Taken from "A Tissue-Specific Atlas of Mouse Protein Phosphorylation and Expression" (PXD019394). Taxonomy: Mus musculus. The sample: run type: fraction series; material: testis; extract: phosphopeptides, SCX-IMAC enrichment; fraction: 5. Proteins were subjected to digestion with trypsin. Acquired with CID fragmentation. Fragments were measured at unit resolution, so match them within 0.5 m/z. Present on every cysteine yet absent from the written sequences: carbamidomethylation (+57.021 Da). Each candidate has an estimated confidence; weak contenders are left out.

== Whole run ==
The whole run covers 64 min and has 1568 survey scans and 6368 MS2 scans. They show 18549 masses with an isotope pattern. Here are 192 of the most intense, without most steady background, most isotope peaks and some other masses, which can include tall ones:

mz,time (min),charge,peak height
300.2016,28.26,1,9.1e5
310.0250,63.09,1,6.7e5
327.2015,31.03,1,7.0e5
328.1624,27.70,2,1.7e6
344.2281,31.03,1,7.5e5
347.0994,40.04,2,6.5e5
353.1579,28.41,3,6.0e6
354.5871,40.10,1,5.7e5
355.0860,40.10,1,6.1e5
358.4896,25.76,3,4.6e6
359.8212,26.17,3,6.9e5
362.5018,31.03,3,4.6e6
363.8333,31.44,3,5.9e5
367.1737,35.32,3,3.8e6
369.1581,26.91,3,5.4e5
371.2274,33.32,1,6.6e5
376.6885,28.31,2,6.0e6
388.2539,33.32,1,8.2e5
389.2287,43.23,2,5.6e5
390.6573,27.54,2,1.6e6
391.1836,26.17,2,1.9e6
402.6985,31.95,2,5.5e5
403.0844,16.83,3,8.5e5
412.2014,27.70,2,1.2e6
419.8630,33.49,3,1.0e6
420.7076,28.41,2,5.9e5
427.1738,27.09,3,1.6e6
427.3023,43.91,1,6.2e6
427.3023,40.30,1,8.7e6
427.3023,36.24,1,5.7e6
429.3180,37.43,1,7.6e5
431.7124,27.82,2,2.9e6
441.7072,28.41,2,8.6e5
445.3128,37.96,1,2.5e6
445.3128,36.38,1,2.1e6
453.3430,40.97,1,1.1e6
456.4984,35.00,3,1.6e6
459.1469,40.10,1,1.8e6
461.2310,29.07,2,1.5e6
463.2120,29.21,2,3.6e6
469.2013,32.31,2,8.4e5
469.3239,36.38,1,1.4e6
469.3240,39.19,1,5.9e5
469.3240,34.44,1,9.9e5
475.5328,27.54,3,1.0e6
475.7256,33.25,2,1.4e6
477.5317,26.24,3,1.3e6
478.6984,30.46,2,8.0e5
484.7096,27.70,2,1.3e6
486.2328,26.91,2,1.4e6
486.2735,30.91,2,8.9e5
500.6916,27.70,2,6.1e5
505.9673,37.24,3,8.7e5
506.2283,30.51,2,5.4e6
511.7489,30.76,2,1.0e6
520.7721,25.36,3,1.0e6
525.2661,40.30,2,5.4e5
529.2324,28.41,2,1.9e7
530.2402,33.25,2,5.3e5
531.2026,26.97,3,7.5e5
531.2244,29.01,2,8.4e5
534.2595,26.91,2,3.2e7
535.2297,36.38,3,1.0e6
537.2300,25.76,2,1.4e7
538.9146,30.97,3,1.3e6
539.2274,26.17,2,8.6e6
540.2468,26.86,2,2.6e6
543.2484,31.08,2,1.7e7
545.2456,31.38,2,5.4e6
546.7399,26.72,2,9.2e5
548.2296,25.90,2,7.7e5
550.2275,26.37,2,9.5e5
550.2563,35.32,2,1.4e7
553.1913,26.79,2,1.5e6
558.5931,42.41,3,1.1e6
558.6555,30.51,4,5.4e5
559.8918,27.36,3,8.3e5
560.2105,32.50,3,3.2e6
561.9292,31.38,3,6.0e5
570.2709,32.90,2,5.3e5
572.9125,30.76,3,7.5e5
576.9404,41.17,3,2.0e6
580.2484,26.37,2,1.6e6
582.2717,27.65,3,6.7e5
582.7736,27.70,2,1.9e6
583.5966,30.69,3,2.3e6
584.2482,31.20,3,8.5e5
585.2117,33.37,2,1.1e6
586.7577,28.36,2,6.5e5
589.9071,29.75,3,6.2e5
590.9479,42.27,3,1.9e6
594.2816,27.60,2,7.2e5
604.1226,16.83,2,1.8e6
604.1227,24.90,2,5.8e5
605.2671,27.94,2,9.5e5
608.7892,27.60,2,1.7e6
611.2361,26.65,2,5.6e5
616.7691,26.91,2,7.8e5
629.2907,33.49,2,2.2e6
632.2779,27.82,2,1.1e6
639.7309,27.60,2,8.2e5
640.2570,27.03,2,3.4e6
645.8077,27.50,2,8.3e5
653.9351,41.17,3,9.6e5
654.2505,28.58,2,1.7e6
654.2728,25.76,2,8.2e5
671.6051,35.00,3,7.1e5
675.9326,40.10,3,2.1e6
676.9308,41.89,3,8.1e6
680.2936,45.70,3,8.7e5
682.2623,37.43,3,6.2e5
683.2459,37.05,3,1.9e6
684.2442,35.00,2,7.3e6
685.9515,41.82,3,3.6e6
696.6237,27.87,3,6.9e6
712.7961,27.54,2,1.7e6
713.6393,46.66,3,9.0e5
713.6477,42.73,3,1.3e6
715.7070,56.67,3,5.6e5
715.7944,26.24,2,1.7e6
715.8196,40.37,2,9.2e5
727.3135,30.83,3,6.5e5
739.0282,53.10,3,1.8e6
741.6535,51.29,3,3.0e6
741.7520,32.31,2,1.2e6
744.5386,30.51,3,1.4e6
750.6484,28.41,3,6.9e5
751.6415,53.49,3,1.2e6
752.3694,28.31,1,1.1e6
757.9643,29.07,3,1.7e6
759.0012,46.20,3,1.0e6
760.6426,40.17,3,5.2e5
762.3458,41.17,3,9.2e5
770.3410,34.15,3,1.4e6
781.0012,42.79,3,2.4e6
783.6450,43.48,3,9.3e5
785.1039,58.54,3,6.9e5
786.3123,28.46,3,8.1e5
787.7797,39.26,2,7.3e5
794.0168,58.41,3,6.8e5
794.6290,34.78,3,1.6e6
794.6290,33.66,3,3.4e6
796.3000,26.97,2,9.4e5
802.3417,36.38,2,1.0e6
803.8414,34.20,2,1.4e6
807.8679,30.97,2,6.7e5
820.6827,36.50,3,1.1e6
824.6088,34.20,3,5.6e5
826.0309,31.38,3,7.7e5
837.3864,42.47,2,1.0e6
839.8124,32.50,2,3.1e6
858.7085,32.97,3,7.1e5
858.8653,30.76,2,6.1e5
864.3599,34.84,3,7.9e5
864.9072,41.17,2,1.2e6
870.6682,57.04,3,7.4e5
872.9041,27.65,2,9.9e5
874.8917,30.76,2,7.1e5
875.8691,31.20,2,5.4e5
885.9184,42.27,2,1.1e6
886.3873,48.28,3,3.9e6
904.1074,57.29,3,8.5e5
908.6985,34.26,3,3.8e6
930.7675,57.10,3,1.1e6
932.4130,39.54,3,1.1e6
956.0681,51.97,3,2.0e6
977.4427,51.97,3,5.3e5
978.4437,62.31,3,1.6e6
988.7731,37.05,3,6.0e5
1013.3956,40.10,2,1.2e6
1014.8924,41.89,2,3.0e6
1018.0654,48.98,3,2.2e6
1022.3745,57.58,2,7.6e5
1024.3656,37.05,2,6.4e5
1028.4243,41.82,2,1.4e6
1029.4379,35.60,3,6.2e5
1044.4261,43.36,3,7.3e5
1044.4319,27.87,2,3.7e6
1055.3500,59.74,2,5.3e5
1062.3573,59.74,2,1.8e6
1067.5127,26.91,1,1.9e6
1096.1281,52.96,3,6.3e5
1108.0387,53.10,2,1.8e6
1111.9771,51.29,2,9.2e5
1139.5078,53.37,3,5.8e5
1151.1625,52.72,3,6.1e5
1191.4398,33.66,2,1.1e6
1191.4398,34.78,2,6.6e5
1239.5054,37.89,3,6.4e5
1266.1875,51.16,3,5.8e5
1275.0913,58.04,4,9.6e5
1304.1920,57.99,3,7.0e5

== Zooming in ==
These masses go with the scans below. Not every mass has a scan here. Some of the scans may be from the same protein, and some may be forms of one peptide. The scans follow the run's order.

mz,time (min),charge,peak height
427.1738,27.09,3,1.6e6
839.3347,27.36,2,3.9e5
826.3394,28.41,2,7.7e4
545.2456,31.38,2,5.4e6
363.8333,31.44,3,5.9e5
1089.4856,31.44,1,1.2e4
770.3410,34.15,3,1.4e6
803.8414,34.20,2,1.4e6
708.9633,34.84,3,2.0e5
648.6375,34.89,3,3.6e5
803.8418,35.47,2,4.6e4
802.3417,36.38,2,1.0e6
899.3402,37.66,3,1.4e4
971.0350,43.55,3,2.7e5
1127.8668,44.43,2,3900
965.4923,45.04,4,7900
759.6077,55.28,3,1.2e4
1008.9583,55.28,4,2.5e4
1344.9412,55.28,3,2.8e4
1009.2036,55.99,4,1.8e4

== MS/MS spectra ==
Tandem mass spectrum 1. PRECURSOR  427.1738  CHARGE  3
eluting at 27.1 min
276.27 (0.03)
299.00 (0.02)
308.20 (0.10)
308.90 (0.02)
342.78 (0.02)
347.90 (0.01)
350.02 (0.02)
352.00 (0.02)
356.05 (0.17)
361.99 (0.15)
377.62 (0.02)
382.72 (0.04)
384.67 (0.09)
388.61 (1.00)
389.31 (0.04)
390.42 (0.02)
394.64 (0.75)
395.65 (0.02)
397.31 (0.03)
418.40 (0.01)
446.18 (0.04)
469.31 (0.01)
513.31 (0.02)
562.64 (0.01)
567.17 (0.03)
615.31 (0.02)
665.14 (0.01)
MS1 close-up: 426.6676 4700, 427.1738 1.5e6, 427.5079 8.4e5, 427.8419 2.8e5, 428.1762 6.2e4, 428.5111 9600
Suggested sequence: SS(+79.97)RSS(+79.97)PELTR
Match probability: 40%
Lower-ranked matches: S(+79.97)SRSS(+79.97)PELTR (35%); SS(+79.97)RS(+79.97)SPELTR (5%); S(+79.97)SRS(+79.97)SPELTR (5%)
Source protein: Serine/arginine repetitive matrix protein 2 (Srrm2, Q8BTI8)
Assigned peaks for the leading candidate:
ion	m/z
y2	276.27
y5(2+)	308.20
y6-18(2+)	382.72
y3	389.31
precursor-98(3+)	394.64
b7-98(2+)	397.31
b7(2+)	446.18
b5-98	567.17

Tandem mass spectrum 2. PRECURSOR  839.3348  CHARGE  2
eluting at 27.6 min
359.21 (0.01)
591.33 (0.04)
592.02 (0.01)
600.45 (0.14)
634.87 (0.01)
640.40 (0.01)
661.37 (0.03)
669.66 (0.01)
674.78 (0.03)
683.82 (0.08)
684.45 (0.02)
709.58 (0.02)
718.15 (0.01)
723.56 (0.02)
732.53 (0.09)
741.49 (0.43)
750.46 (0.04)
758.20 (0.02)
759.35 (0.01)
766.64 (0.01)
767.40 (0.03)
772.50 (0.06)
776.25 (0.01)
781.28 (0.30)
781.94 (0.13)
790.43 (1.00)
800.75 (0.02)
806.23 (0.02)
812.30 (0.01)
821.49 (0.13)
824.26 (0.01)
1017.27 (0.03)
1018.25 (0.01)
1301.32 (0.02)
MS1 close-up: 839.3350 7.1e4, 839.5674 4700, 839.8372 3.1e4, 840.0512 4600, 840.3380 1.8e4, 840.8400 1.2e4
Suggested sequence: SGS(+79.97)S(+79.97)PGLRDGSGTPSR
Match probability: 70%
Lower-ranked matches: S(+79.97)GSS(+79.97)PGLRDGSGTPSR (5%); something unlisted (25%)
Source protein: Serine/arginine repetitive matrix protein 2 (Srrm2, Q8BTI8), if the peptide is right
Assigned peaks for the leading candidate:
ion	m/z
y12-18(2+)	591.33
y12(2+)	600.45
y7	661.37
y13-18(2+)	674.78
y13(2+)	683.82
y14(2+)	767.40
precursor-98(2+)	790.43
b9	1017.27
b9+i	1018.25
b13-18	1301.32

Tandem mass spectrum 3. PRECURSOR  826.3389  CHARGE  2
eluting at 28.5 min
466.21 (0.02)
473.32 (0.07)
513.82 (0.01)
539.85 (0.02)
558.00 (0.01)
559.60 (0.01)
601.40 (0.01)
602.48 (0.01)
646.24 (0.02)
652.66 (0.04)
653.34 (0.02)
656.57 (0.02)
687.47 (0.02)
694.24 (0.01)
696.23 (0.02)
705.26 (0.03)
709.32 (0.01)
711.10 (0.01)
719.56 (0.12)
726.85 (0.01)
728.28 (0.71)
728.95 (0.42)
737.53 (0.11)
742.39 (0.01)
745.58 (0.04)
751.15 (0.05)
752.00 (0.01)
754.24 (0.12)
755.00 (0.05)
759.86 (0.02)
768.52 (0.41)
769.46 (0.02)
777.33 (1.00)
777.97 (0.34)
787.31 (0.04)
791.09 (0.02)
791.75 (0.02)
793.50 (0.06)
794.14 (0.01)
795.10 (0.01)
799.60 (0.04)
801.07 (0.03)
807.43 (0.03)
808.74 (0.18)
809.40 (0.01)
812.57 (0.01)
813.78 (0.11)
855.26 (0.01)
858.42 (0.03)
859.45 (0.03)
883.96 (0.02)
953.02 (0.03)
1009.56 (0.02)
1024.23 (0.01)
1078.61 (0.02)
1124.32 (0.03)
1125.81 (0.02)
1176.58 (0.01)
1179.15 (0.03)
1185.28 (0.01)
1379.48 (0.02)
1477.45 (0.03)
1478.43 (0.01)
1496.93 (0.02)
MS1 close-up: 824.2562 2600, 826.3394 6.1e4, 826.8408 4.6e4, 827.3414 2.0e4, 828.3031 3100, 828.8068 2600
Suggested sequence: SGSES(+79.97)S(+79.97)VEQKNLAR
Match probability: 80%
Lower-ranked matches: SGS(+79.97)ESS(+79.97)VEQKNLAR (15%)
Source protein: Serine/arginine repetitive matrix protein 2 (Srrm2, Q8BTI8)
Assigned peaks for the leading candidate:
ion	m/z
y4	473.32
b7-98	696.23
y12-98(2+)	705.26
y12(2+)	754.24
precursor-98(2+)	777.33
y7	858.42
b9-98	953.02
y9	1124.32
b10	1179.15
b13-98	1379.48
b13	1477.45
b13+i	1478.43

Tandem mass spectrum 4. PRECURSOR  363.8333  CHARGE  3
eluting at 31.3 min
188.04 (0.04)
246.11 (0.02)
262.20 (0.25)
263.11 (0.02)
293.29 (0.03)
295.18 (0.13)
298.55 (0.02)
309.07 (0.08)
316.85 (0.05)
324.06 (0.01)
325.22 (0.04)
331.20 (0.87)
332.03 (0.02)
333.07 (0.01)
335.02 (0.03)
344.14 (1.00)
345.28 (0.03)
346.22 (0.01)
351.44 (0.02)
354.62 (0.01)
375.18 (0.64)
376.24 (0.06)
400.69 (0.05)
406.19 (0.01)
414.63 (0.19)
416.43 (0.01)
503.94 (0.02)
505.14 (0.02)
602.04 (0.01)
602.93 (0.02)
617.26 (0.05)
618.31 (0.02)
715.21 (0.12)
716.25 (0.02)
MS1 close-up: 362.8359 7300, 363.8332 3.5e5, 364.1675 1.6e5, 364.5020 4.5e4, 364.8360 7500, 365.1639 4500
Suggested sequence: S(+79.97)RT(+79.97)PLISR
Match probability: 98%
Lower-ranked matches: none
Source protein: Serine/arginine repetitive matrix protein 2 (Srrm2, Q8BTI8)
Assigned peaks:
ion	m/z
y3(2+)	188.04
y2	262.20
b5-98(2+)	309.07
precursor-98(3+)	331.20
y6-98(2+)	335.02
y3	375.18
y3+i	376.24
b6(2+)	414.63
b3	505.14
b5-98	617.26
b5-98+i	618.31
b5	715.21
b5+i	716.25

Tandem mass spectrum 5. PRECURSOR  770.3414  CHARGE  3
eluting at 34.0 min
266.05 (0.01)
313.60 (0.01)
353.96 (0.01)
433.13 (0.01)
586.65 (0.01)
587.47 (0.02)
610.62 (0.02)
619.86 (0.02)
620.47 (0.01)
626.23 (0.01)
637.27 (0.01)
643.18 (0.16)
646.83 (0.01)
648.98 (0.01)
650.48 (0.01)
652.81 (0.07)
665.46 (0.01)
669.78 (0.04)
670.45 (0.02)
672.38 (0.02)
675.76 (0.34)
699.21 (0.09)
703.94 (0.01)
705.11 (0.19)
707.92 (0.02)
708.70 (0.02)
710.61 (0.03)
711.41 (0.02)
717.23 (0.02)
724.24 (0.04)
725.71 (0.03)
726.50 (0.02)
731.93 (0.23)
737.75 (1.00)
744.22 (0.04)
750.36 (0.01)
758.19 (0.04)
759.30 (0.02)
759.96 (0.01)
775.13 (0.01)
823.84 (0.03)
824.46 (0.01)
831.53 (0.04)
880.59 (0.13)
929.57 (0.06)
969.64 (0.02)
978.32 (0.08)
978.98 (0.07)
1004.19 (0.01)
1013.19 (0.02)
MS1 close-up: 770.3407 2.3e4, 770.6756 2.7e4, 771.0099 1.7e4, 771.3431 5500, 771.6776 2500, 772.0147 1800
Suggested sequence: VSS(+79.97)PVLETVQQRT(+79.97)PS(+79.97)RER
Match probability: 55%
Lower-ranked matches: VSS(+79.97)PVLET(+79.97)VQQRTPS(+79.97)RER (15%); VS(+79.97)SPVLETVQQRT(+79.97)PS(+79.97)RER (10%); VSS(+79.97)PVLET(+79.97)VQQRT(+79.97)PSRER (5%); something unlisted (15%)
Source protein: Serine/arginine repetitive matrix protein 2 (Srrm2, Q8BTI8)
Assigned peaks for the leading candidate:
ion	m/z
y9-98(2+)	610.62
y15(3+)	652.81
y16-98(3+)	675.76
y11-98(2+)	710.61
y5	724.24
precursor-98(3+)	737.75
b13-98(2+)	744.22
y12(2+)	823.84
y13-98(2+)	831.53
y13(2+)	880.59
y15-98(2+)	929.57
y15(2+)	978.32

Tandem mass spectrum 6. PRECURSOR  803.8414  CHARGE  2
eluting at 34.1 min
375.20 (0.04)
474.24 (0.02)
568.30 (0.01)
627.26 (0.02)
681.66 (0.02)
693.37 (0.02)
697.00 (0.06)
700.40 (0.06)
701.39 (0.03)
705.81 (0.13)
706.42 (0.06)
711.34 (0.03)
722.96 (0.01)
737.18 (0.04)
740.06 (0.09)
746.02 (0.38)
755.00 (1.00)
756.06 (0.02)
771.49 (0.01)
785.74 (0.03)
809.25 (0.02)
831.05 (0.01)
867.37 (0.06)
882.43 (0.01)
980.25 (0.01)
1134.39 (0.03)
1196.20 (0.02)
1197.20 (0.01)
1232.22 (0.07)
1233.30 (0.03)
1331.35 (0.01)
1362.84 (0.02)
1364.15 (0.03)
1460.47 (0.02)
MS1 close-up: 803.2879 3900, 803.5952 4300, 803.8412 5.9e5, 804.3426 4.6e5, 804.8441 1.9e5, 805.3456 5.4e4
Suggested sequence: RS(+79.97)SSELS(+79.97)PEVVEK
Match probability: 40%
Lower-ranked matches: RSS(+79.97)SELS(+79.97)PEVVEK (35%); RSSS(+79.97)ELS(+79.97)PEVVEK (20%)
Source protein: Serine/arginine repetitive matrix protein 2 (Srrm2, Q8BTI8)
Assigned peaks for the leading candidate:
ion	m/z
y3	375.20
y4	474.24
b5	627.26
b12-98(2+)	681.66
y6	700.40
y6+i	701.39
b6	740.06
precursor-98(2+)	755.00
b7-98	809.25
y7	867.37
y8-98	882.43
b10-98	1134.39
b10	1232.22
b12	1460.47

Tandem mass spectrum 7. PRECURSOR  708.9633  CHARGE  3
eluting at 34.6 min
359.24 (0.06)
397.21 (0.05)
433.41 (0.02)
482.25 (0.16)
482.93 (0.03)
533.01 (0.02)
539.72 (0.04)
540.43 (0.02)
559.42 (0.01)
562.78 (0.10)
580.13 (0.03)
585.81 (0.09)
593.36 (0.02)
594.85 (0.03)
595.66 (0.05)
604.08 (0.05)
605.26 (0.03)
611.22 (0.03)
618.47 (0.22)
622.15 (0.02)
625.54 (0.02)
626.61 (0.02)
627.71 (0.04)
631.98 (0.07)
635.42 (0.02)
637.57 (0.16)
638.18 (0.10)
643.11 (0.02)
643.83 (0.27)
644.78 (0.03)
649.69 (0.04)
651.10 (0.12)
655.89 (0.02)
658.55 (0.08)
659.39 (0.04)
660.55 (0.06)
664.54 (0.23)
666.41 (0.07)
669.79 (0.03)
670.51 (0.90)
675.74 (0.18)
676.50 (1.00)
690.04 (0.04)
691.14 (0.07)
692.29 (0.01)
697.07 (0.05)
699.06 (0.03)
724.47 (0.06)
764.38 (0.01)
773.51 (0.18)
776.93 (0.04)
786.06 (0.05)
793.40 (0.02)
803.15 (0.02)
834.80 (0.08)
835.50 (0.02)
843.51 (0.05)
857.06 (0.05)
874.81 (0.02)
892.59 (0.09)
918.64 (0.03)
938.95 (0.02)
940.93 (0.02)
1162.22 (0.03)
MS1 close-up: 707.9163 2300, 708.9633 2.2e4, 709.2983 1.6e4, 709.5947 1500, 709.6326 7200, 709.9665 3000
Suggested sequence: S(+79.97)SSAS(+79.97)PELKDGLPRT(+79.97)PSR
Match probability: 45%
Lower-ranked matches: SSS(+79.97)AS(+79.97)PELKDGLPRT(+79.97)PSR (25%); SS(+79.97)SAS(+79.97)PELKDGLPRT(+79.97)PSR (25%)
Source protein: Serine/arginine repetitive matrix protein 2 (Srrm2, Q8BTI8)
Assigned peaks for the leading candidate:
ion	m/z
y3	359.24
y8-98(2+)	433.41
y8(2+) or b5-98	482.25
y9(2+)	539.72
y15-98(3+)	562.78
b5	580.13
y10(2+)	604.08
b17(3+)	651.10
y11(2+)	660.55
b13-98(2+)	666.41
y12-98(2+)	675.74
precursor-98(3+)	676.50
y13-98(2+)	724.47
y13(2+)	773.51
b15-98(2+)	834.80
y15-98(2+)	843.51
y14(2+)	857.06
y15(2+)	892.59

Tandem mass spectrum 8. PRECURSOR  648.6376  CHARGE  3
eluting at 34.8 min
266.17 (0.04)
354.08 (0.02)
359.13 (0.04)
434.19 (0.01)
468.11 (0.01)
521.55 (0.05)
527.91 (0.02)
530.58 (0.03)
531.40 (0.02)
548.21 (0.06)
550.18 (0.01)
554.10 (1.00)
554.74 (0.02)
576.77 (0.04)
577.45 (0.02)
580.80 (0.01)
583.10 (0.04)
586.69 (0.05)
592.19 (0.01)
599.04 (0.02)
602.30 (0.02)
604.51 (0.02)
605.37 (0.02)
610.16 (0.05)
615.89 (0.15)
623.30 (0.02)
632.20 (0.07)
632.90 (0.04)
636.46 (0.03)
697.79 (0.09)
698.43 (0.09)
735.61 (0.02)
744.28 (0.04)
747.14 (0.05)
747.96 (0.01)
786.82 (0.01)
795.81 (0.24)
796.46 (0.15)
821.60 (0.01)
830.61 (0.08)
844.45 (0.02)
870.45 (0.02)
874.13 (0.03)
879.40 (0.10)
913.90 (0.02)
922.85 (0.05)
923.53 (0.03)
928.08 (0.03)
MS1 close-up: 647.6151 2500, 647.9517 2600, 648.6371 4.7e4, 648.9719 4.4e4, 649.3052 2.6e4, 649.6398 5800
Suggested sequence: VSS(+79.97)PVLETVQQRT(+79.97)PSR
Match probability: 75%
Lower-ranked matches: VSS(+79.97)PVLET(+79.97)VQQRTPSR (10%); VSS(+79.97)PVLETVQQRTPS(+79.97)R (5%)
Source protein: Serine/arginine repetitive matrix protein 2 (Srrm2, Q8BTI8)
Assigned peaks for the leading candidate:
ion	m/z
b3	354.08
y3	359.13
y14-98(3+)	554.10
y9(2+)	576.77
y11(2+)	697.79
b13-98(2+)	744.28
y13(2+)	795.81
y14-98(2+)	830.61
y15-98(2+)	874.13
y14(2+)	879.40
y15(2+)	922.85

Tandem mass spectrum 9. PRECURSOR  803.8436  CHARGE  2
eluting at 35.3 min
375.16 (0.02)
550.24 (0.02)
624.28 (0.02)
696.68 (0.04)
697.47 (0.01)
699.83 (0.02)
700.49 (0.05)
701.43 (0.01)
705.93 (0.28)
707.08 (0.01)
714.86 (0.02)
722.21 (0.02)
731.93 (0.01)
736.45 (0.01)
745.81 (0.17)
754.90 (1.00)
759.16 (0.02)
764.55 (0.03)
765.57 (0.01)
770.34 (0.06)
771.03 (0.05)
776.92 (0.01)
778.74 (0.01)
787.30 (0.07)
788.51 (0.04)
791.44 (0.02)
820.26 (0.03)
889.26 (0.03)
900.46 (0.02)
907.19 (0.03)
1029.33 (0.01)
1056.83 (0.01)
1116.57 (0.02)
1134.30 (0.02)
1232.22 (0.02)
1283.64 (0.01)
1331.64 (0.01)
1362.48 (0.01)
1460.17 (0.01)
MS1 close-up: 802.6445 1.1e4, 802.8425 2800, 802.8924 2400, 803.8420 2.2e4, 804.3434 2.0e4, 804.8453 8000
Suggested sequence: RS(+79.97)S(+79.97)SELSPEVVEK
Match probability: 70%
Lower-ranked matches: RS(+79.97)SS(+79.97)ELSPEVVEK (20%); RSS(+79.97)S(+79.97)ELSPEVVEK (10%)
Source protein: Serine/arginine repetitive matrix protein 2 (Srrm2, Q8BTI8)
Assigned peaks for the leading candidate:
ion	m/z
y6	700.49
y6+i	701.43
b6-98	722.21
precursor-98(2+)	754.90
y7-17	770.34
y7	787.30
b6	820.26
b7-18	889.26
b7	907.19
b10-98	1134.30
b12-98	1362.48

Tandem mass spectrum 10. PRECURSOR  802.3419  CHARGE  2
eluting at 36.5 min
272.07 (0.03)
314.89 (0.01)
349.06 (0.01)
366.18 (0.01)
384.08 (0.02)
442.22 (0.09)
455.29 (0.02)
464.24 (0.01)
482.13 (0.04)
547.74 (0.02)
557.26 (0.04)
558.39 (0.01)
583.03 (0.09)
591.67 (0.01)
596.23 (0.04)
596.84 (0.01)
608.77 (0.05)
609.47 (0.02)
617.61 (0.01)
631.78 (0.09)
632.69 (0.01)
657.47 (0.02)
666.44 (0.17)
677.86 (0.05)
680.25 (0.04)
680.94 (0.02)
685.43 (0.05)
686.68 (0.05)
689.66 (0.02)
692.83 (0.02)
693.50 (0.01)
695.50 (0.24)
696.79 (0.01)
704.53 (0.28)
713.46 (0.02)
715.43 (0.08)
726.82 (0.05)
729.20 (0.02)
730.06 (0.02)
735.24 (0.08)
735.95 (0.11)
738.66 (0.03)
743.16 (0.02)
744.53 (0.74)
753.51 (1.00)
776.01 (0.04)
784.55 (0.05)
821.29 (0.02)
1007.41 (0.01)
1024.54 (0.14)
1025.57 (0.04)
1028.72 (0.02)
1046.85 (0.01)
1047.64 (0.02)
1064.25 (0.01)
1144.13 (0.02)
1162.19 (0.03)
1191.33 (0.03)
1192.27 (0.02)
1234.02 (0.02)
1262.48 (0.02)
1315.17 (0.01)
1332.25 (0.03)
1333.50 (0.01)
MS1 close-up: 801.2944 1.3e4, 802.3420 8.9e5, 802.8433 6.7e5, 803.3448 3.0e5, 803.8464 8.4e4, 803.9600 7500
Suggested sequence: SSS(+79.97)AS(+79.97)PELKDGLPR
Match probability: 50%
Lower-ranked matches: S(+79.97)SSAS(+79.97)PELKDGLPR (45%); SS(+79.97)SAS(+79.97)PELKDGLPR (5%)
Source protein: Serine/arginine repetitive matrix protein 2 (Srrm2, Q8BTI8)
Assigned peaks for the leading candidate:
ion	m/z
y2	272.07
y4	442.22
b5-98	482.13
y5	557.26
y5+i	558.39
y11-98(2+)	583.03
y10(2+)	596.23
y11(2+)	631.78
b13-98(2+) or y12-98(2+)	666.44
y6	685.43
precursor-98(2+)	753.51
b8-98	821.29
y9	1024.54
y9+i	1025.57
a11	1191.33
y11	1262.48

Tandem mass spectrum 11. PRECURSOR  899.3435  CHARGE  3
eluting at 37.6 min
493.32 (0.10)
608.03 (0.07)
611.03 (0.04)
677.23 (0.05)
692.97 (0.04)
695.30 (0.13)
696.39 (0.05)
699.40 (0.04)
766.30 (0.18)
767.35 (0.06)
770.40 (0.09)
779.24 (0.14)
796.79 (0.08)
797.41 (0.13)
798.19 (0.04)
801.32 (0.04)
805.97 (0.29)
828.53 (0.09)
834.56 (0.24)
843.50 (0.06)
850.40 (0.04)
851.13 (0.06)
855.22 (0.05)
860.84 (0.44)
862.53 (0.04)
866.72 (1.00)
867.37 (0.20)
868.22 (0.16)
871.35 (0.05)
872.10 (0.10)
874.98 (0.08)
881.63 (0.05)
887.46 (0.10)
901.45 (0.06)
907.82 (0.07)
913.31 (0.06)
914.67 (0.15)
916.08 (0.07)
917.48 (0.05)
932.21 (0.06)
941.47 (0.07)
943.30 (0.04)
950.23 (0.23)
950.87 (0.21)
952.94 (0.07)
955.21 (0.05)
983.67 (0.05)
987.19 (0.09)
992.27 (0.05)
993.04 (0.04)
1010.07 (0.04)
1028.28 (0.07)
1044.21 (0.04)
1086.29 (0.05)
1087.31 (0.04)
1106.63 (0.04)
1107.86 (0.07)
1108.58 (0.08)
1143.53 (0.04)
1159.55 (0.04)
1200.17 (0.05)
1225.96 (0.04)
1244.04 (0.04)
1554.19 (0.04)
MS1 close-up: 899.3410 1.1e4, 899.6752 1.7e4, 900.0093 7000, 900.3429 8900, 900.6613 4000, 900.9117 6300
Suggested sequence: SVS(+79.97)KESVASMGADS(+79.97)GDDFASDGSSSR
Match probability: 75%
Lower-ranked matches: S(+79.97)VSKESVASMGADS(+79.97)GDDFASDGSSSR (15%)
Source protein: Golgin subfamily A member 1 (Golga1, Q9CW79)
Assigned peaks for the leading candidate:
ion	m/z
y5	493.32
y7-18	677.23
y14-98(2+)	692.97
y7	695.30
y7+i	696.39
b7-98	699.40
y8	766.30
y8+i	767.35
b8-98	770.40
b7-18	779.24
y16-18(2+)	796.79
b7	797.41
y16(2+)	805.97
b16(2+)	834.56
b17-98(2+)	843.50
b8-18	850.40
precursor-98(3+)	866.72
y17(2+)	871.35
y19-98(2+)	901.45
y9	913.31
y18(2+)	914.67
y19(2+)	950.23
y22(2+)	1107.86

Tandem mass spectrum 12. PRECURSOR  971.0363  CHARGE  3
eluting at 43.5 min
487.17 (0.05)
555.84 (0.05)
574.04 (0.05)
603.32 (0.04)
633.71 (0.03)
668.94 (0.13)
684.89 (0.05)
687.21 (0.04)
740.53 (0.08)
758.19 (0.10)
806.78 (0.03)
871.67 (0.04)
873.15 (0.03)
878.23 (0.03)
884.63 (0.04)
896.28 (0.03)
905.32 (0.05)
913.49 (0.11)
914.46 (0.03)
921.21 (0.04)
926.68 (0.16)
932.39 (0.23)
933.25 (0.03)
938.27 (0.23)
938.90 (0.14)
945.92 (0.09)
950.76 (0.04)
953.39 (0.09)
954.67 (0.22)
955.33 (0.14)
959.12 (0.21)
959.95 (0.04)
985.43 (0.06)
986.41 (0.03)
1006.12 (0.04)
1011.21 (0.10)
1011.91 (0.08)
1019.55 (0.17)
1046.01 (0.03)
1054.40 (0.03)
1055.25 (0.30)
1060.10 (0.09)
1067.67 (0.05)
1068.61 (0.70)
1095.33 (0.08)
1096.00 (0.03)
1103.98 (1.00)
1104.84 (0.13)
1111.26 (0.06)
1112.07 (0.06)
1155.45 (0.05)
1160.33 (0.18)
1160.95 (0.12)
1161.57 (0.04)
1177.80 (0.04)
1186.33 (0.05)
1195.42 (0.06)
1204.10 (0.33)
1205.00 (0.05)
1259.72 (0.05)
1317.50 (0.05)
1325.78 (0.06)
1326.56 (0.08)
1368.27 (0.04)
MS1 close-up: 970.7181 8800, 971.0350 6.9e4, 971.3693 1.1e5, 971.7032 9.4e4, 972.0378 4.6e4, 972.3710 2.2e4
Suggested sequence: EMDESLANLS(+79.97)EDEYY(+79.97)SEEERNAK
Match probability: 45%
Lower-ranked matches: EMDESLANLS(+79.97)EDEYYS(+79.97)EEERNAK (40%); EMDESLANLS(+79.97)EDEY(+79.97)YSEEERNAK (10%)
Source protein: Lysine-specific histone demethylase 1A (Kdm1a, Q6ZQ88)
Assigned peaks for the leading candidate:
ion	m/z
b4-18	487.17
b6-18	687.21
b7-18	758.19
y12(2+)	806.78
b15-98(2+)	926.68
y14-18(2+)	945.92
y14(2+)	954.67
b9-18	985.43
y15(2+)	1011.21
y17-98(2+)	1055.25
y16(2+)	1068.61
y17(2+)	1103.98
y18(2+)	1160.33
y19(2+)	1204.10

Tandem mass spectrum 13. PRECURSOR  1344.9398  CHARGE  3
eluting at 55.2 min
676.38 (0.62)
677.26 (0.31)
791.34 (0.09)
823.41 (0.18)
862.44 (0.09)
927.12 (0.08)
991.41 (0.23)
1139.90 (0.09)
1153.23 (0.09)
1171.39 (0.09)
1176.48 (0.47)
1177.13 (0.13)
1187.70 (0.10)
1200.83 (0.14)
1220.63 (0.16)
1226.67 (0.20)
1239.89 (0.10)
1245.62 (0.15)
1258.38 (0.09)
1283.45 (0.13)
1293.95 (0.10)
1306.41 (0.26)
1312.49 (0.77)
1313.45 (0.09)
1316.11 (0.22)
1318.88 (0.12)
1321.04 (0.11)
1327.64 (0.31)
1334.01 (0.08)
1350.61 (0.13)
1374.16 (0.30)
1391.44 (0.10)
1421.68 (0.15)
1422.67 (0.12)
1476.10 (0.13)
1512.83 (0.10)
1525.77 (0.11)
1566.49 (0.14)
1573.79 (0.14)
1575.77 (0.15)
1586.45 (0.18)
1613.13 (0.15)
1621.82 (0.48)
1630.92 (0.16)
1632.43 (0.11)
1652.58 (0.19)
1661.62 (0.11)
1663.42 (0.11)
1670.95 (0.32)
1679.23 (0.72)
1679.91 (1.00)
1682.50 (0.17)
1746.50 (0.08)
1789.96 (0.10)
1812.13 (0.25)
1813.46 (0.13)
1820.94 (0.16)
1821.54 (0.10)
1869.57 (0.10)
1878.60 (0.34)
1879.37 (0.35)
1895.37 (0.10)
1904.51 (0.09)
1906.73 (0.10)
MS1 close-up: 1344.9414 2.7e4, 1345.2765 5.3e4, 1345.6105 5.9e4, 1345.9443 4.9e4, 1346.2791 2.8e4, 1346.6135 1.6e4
Suggested sequence: NSGPVSEVNTGFS(+79.97)PEVKEELNGSFLNQTEADPSVDMK
Match probability: 90%
Lower-ranked matches: none
Source protein: Serine/arginine repetitive matrix protein 2 (Srrm2, Q8BTI8)
Assigned peaks:
ion	m/z
y6	676.38
y6+i	677.26
y7	791.34
y8	862.44
y17(2+)	927.12
y9	991.41
b23-98(2+) or b12-18	1171.39
b22(2+) or y21(2+)	1176.48
y11	1220.63
b24(2+)	1293.95
precursor-98(3+)	1312.49
b25(2+)	1350.61
b28-18(2+)	1512.83
b29(2+)	1586.45
b30(2+)	1621.82
y29(2+)	1632.43
b31(2+)	1679.23
y31(2+)	1746.50
y32(2+)	1789.96
b34(2+)	1820.94
b35-18(2+)	1869.57
b35(2+)	1878.60

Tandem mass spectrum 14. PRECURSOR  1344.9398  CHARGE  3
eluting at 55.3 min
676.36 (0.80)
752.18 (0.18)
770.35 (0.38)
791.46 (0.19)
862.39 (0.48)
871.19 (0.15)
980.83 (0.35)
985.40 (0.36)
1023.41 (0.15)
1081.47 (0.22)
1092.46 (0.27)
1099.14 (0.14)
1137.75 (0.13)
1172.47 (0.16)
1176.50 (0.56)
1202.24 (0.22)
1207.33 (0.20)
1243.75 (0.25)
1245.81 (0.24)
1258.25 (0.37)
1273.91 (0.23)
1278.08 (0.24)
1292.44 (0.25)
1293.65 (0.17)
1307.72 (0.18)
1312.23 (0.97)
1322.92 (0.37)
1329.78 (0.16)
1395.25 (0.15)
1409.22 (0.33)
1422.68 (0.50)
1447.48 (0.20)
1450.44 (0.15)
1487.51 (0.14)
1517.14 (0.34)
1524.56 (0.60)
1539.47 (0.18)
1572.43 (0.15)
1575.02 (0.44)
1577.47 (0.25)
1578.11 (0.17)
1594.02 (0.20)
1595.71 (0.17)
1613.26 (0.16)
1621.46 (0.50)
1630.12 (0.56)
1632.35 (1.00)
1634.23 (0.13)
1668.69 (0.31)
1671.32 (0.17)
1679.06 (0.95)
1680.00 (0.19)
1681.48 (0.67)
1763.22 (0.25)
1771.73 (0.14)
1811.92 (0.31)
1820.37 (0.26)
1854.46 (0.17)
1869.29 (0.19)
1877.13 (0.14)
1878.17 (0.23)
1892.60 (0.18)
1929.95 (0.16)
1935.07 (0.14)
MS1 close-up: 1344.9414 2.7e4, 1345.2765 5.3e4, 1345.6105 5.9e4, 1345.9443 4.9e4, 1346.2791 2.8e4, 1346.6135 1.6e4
The same precursor as scan 13 and at about the same time. Shared peaks include scan 13's b30(2+), b35(2+), y6, y7, y8 and y29(2+).
Suggested sequence: NSGPVSEVNTGFS(+79.97)PEVKEELNGSFLNQTEADPSVDMK
Match probability: 85%
Lower-ranked matches: something unlisted (15%)
Source protein: Serine/arginine repetitive matrix protein 2 (Srrm2, Q8BTI8)
Assigned peaks:
ion	m/z
y6	676.36
b8	770.35
y7	791.46
y8	862.39
b10	985.40
y10	1092.46
b21-98(2+)	1099.14
b12-17	1172.47
y21(2+) or b22(2+)	1176.50
y35(3+)	1278.08
precursor-98(3+)	1312.23
y25(2+)	1422.68
y27(2+)	1524.56
y28(2+)	1575.02
b30(2+)	1621.46
b31-98(2+)	1630.12
y29(2+)	1632.35
b31(2+) or b32-98(2+)	1679.06
b33(2+) or b34-98(2+)	1771.73
b34-18(2+)	1811.92
b35-18(2+)	1869.29
b35(2+)	1878.17
b36-18(2+)	1935.07

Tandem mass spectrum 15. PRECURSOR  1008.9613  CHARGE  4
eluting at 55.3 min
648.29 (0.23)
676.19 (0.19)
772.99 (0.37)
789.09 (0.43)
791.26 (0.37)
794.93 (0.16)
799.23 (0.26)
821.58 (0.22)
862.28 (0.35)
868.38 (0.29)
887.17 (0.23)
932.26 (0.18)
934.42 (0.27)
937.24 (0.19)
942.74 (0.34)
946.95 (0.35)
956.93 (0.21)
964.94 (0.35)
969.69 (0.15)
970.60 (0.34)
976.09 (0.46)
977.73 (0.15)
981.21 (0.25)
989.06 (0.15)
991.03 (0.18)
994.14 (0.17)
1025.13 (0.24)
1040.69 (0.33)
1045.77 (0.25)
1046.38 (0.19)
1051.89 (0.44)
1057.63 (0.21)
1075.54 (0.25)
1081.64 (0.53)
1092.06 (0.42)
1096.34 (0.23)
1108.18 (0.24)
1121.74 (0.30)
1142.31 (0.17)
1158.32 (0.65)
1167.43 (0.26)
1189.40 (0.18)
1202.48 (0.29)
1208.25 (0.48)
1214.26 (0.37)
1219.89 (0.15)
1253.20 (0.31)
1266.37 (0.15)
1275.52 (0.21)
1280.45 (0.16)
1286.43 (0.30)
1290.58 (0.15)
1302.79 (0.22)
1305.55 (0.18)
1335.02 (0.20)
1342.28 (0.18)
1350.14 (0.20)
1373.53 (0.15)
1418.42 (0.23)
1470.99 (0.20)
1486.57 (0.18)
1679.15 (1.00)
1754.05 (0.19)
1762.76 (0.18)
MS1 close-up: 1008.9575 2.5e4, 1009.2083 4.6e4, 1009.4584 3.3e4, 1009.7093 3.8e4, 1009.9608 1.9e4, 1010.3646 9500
The same neutral mass as scan 13, in a different charge state and at about the same time. Recurring here: that scan's b25(2+), b31(2+), y6, y7 and y8.
Suggested sequence: NSGPVSEVNTGFS(+79.97)PEVKEELNGSFLNQTEADPSVDMK
Match probability: 50%
Lower-ranked matches: NS(+79.97)GPVSEVNTGFSPEVKEELNGSFLNQTEADPSVDMK (15%); NSGPVS(+79.97)EVNTGFSPEVKEELNGSFLNQTEADPSVDMK (15%); NSGPVSEVNTGFSPEVKEELNGS(+79.97)FLNQTEADPSVDMK (5%); something unlisted (15%)
Source protein: Serine/arginine repetitive matrix protein 2 (Srrm2, Q8BTI8)
Assigned peaks for the leading candidate:
ion	m/z
y6	676.19
y7	791.26
y8	862.28
y30(3+)	1121.74
b22-18(2+) or y21-18(2+)	1167.43
b12	1189.40
y11-18	1202.48
b23(2+)	1219.89
y23(2+)	1290.58
b25(2+)	1350.14
y25-98(2+)	1373.53
b27(2+)	1470.99
b31(2+)	1679.15

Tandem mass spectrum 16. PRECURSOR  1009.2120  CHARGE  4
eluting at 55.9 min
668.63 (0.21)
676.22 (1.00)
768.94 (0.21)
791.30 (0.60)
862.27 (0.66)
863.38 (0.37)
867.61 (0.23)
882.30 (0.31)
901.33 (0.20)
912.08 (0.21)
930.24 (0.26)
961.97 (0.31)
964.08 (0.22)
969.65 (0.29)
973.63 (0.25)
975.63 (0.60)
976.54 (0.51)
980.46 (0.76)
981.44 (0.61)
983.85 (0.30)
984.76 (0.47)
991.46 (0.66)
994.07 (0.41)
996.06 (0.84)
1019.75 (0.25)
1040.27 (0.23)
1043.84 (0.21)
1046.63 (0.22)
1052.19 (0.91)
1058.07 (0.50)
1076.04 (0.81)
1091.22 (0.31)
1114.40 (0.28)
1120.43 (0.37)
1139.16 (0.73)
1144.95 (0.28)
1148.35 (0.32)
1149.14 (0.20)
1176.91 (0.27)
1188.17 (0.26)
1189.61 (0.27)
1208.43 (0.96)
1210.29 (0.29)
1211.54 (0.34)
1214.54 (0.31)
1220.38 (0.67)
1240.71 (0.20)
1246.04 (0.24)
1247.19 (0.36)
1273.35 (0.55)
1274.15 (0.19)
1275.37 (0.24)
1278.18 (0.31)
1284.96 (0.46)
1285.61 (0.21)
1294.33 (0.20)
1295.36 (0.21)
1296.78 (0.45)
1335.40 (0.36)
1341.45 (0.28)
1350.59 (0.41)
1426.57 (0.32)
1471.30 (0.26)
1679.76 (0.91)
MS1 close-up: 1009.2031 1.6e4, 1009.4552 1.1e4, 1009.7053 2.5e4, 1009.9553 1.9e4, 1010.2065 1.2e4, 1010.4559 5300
Suggested sequence: NSGPVSEVNTGFS(+79.97)PEVKEELN(+0.98)GSFLNQTEADPSVDMK
Match probability: 30%
Lower-ranked matches: NSGPVSEVNTGFS(+79.97)PEVKEELNGSFLNQTEADPSVDMK with an M+1 precursor (20%); NSGPVSEVNTGFS(+79.97)PEVKEELNGSFLN(+0.98)QTEADPSVDMK (15%); NS(+79.97)GPVSEVNTGFSPEVKEELNGSFLNQTEADPSVDMK with an M+1 precursor (5%); something unlisted (30%)
Source protein: Serine/arginine repetitive matrix protein 2 (Srrm2, Q8BTI8), if the peptide is right
Assigned peaks for the leading candidate:
ion	m/z
y6	676.22
y7	791.30
y8	862.27
y8+i	863.38
b18(2+)	969.65
y18(2+)	983.85
precursor-98(4+)	984.76
y9	991.46
b20(2+)	1091.22
b21(2+)	1148.35
y21(2+) or b22(2+)	1176.91
y11 or b23(2+)	1220.38
y35(3+)	1278.18
b24(2+)	1294.33
b25-18(2+)	1341.45
b25(2+)	1350.59
b31(2+)	1679.76

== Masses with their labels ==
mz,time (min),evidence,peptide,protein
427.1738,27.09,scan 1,SS(+79.97)RSS(+79.97)PELTR (site uncertain),Srrm2
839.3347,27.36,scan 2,SGS(+79.97)S(+79.97)PGLRDGSGTPSR (uncertain),"Srrm2, if the peptide is right"
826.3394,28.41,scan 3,SGSES(+79.97)S(+79.97)VEQKNLAR (site uncertain),Srrm2
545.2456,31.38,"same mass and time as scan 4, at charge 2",S(+79.97)RT(+79.97)PLISR,Srrm2
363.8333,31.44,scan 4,S(+79.97)RT(+79.97)PLISR,Srrm2
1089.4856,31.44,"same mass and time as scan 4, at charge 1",S(+79.97)RT(+79.97)PLISR,Srrm2
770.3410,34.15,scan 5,VSS(+79.97)PVLETVQQRT(+79.97)PS(+79.97)RER (site uncertain),Srrm2
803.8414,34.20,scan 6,RS(+79.97)SSELS(+79.97)PEVVEK (site uncertain),Srrm2
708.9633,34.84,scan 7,S(+79.97)SSAS(+79.97)PELKDGLPRT(+79.97)PSR (site uncertain),Srrm2
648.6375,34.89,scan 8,VSS(+79.97)PVLETVQQRT(+79.97)PSR (site uncertain),Srrm2
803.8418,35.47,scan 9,RS(+79.97)S(+79.97)SELSPEVVEK (site uncertain),Srrm2
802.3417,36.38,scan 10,SSS(+79.97)AS(+79.97)PELKDGLPR (site uncertain),Srrm2
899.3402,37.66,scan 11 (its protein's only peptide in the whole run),SVS(+79.97)KESVASMGADS(+79.97)GDDFASDGSSSR (site uncertain),Golga1 (rests on one peptide)
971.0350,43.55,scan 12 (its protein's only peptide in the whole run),EMDESLANLS(+79.97)EDEYY(+79.97)SEEERNAK (site uncertain),Kdm1a (rests on one peptide)
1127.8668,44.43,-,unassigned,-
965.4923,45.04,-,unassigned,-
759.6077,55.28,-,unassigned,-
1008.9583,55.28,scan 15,NSGPVSEVNTGFS(+79.97)PEVKEELNGSFLNQTEADPSVDMK (site uncertain),Srrm2
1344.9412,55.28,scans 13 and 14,NSGPVSEVNTGFS(+79.97)PEVKEELNGSFLNQTEADPSVDMK,Srrm2
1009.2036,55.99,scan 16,NSGPVSEVNTGFS(+79.97)PEVKEELN(+0.98)GSFLNQTEADPSVDMK (only a guess),"Srrm2, if the peptide is right"

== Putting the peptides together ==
- Scans 1, 3, 4, 5, 6, 7, 8, 9, 10, 13, 14 and 15: 9 peptides of Serine/arginine repetitive matrix protein 2 (Srrm2, Q8BTI8). These scans cover residues 1293-1329, 1337-1349, 1358-1393, 1473-1486, 1646-1655 and 1834-1841 of its 2703 residues. Scans 2 and 16 may belong here too.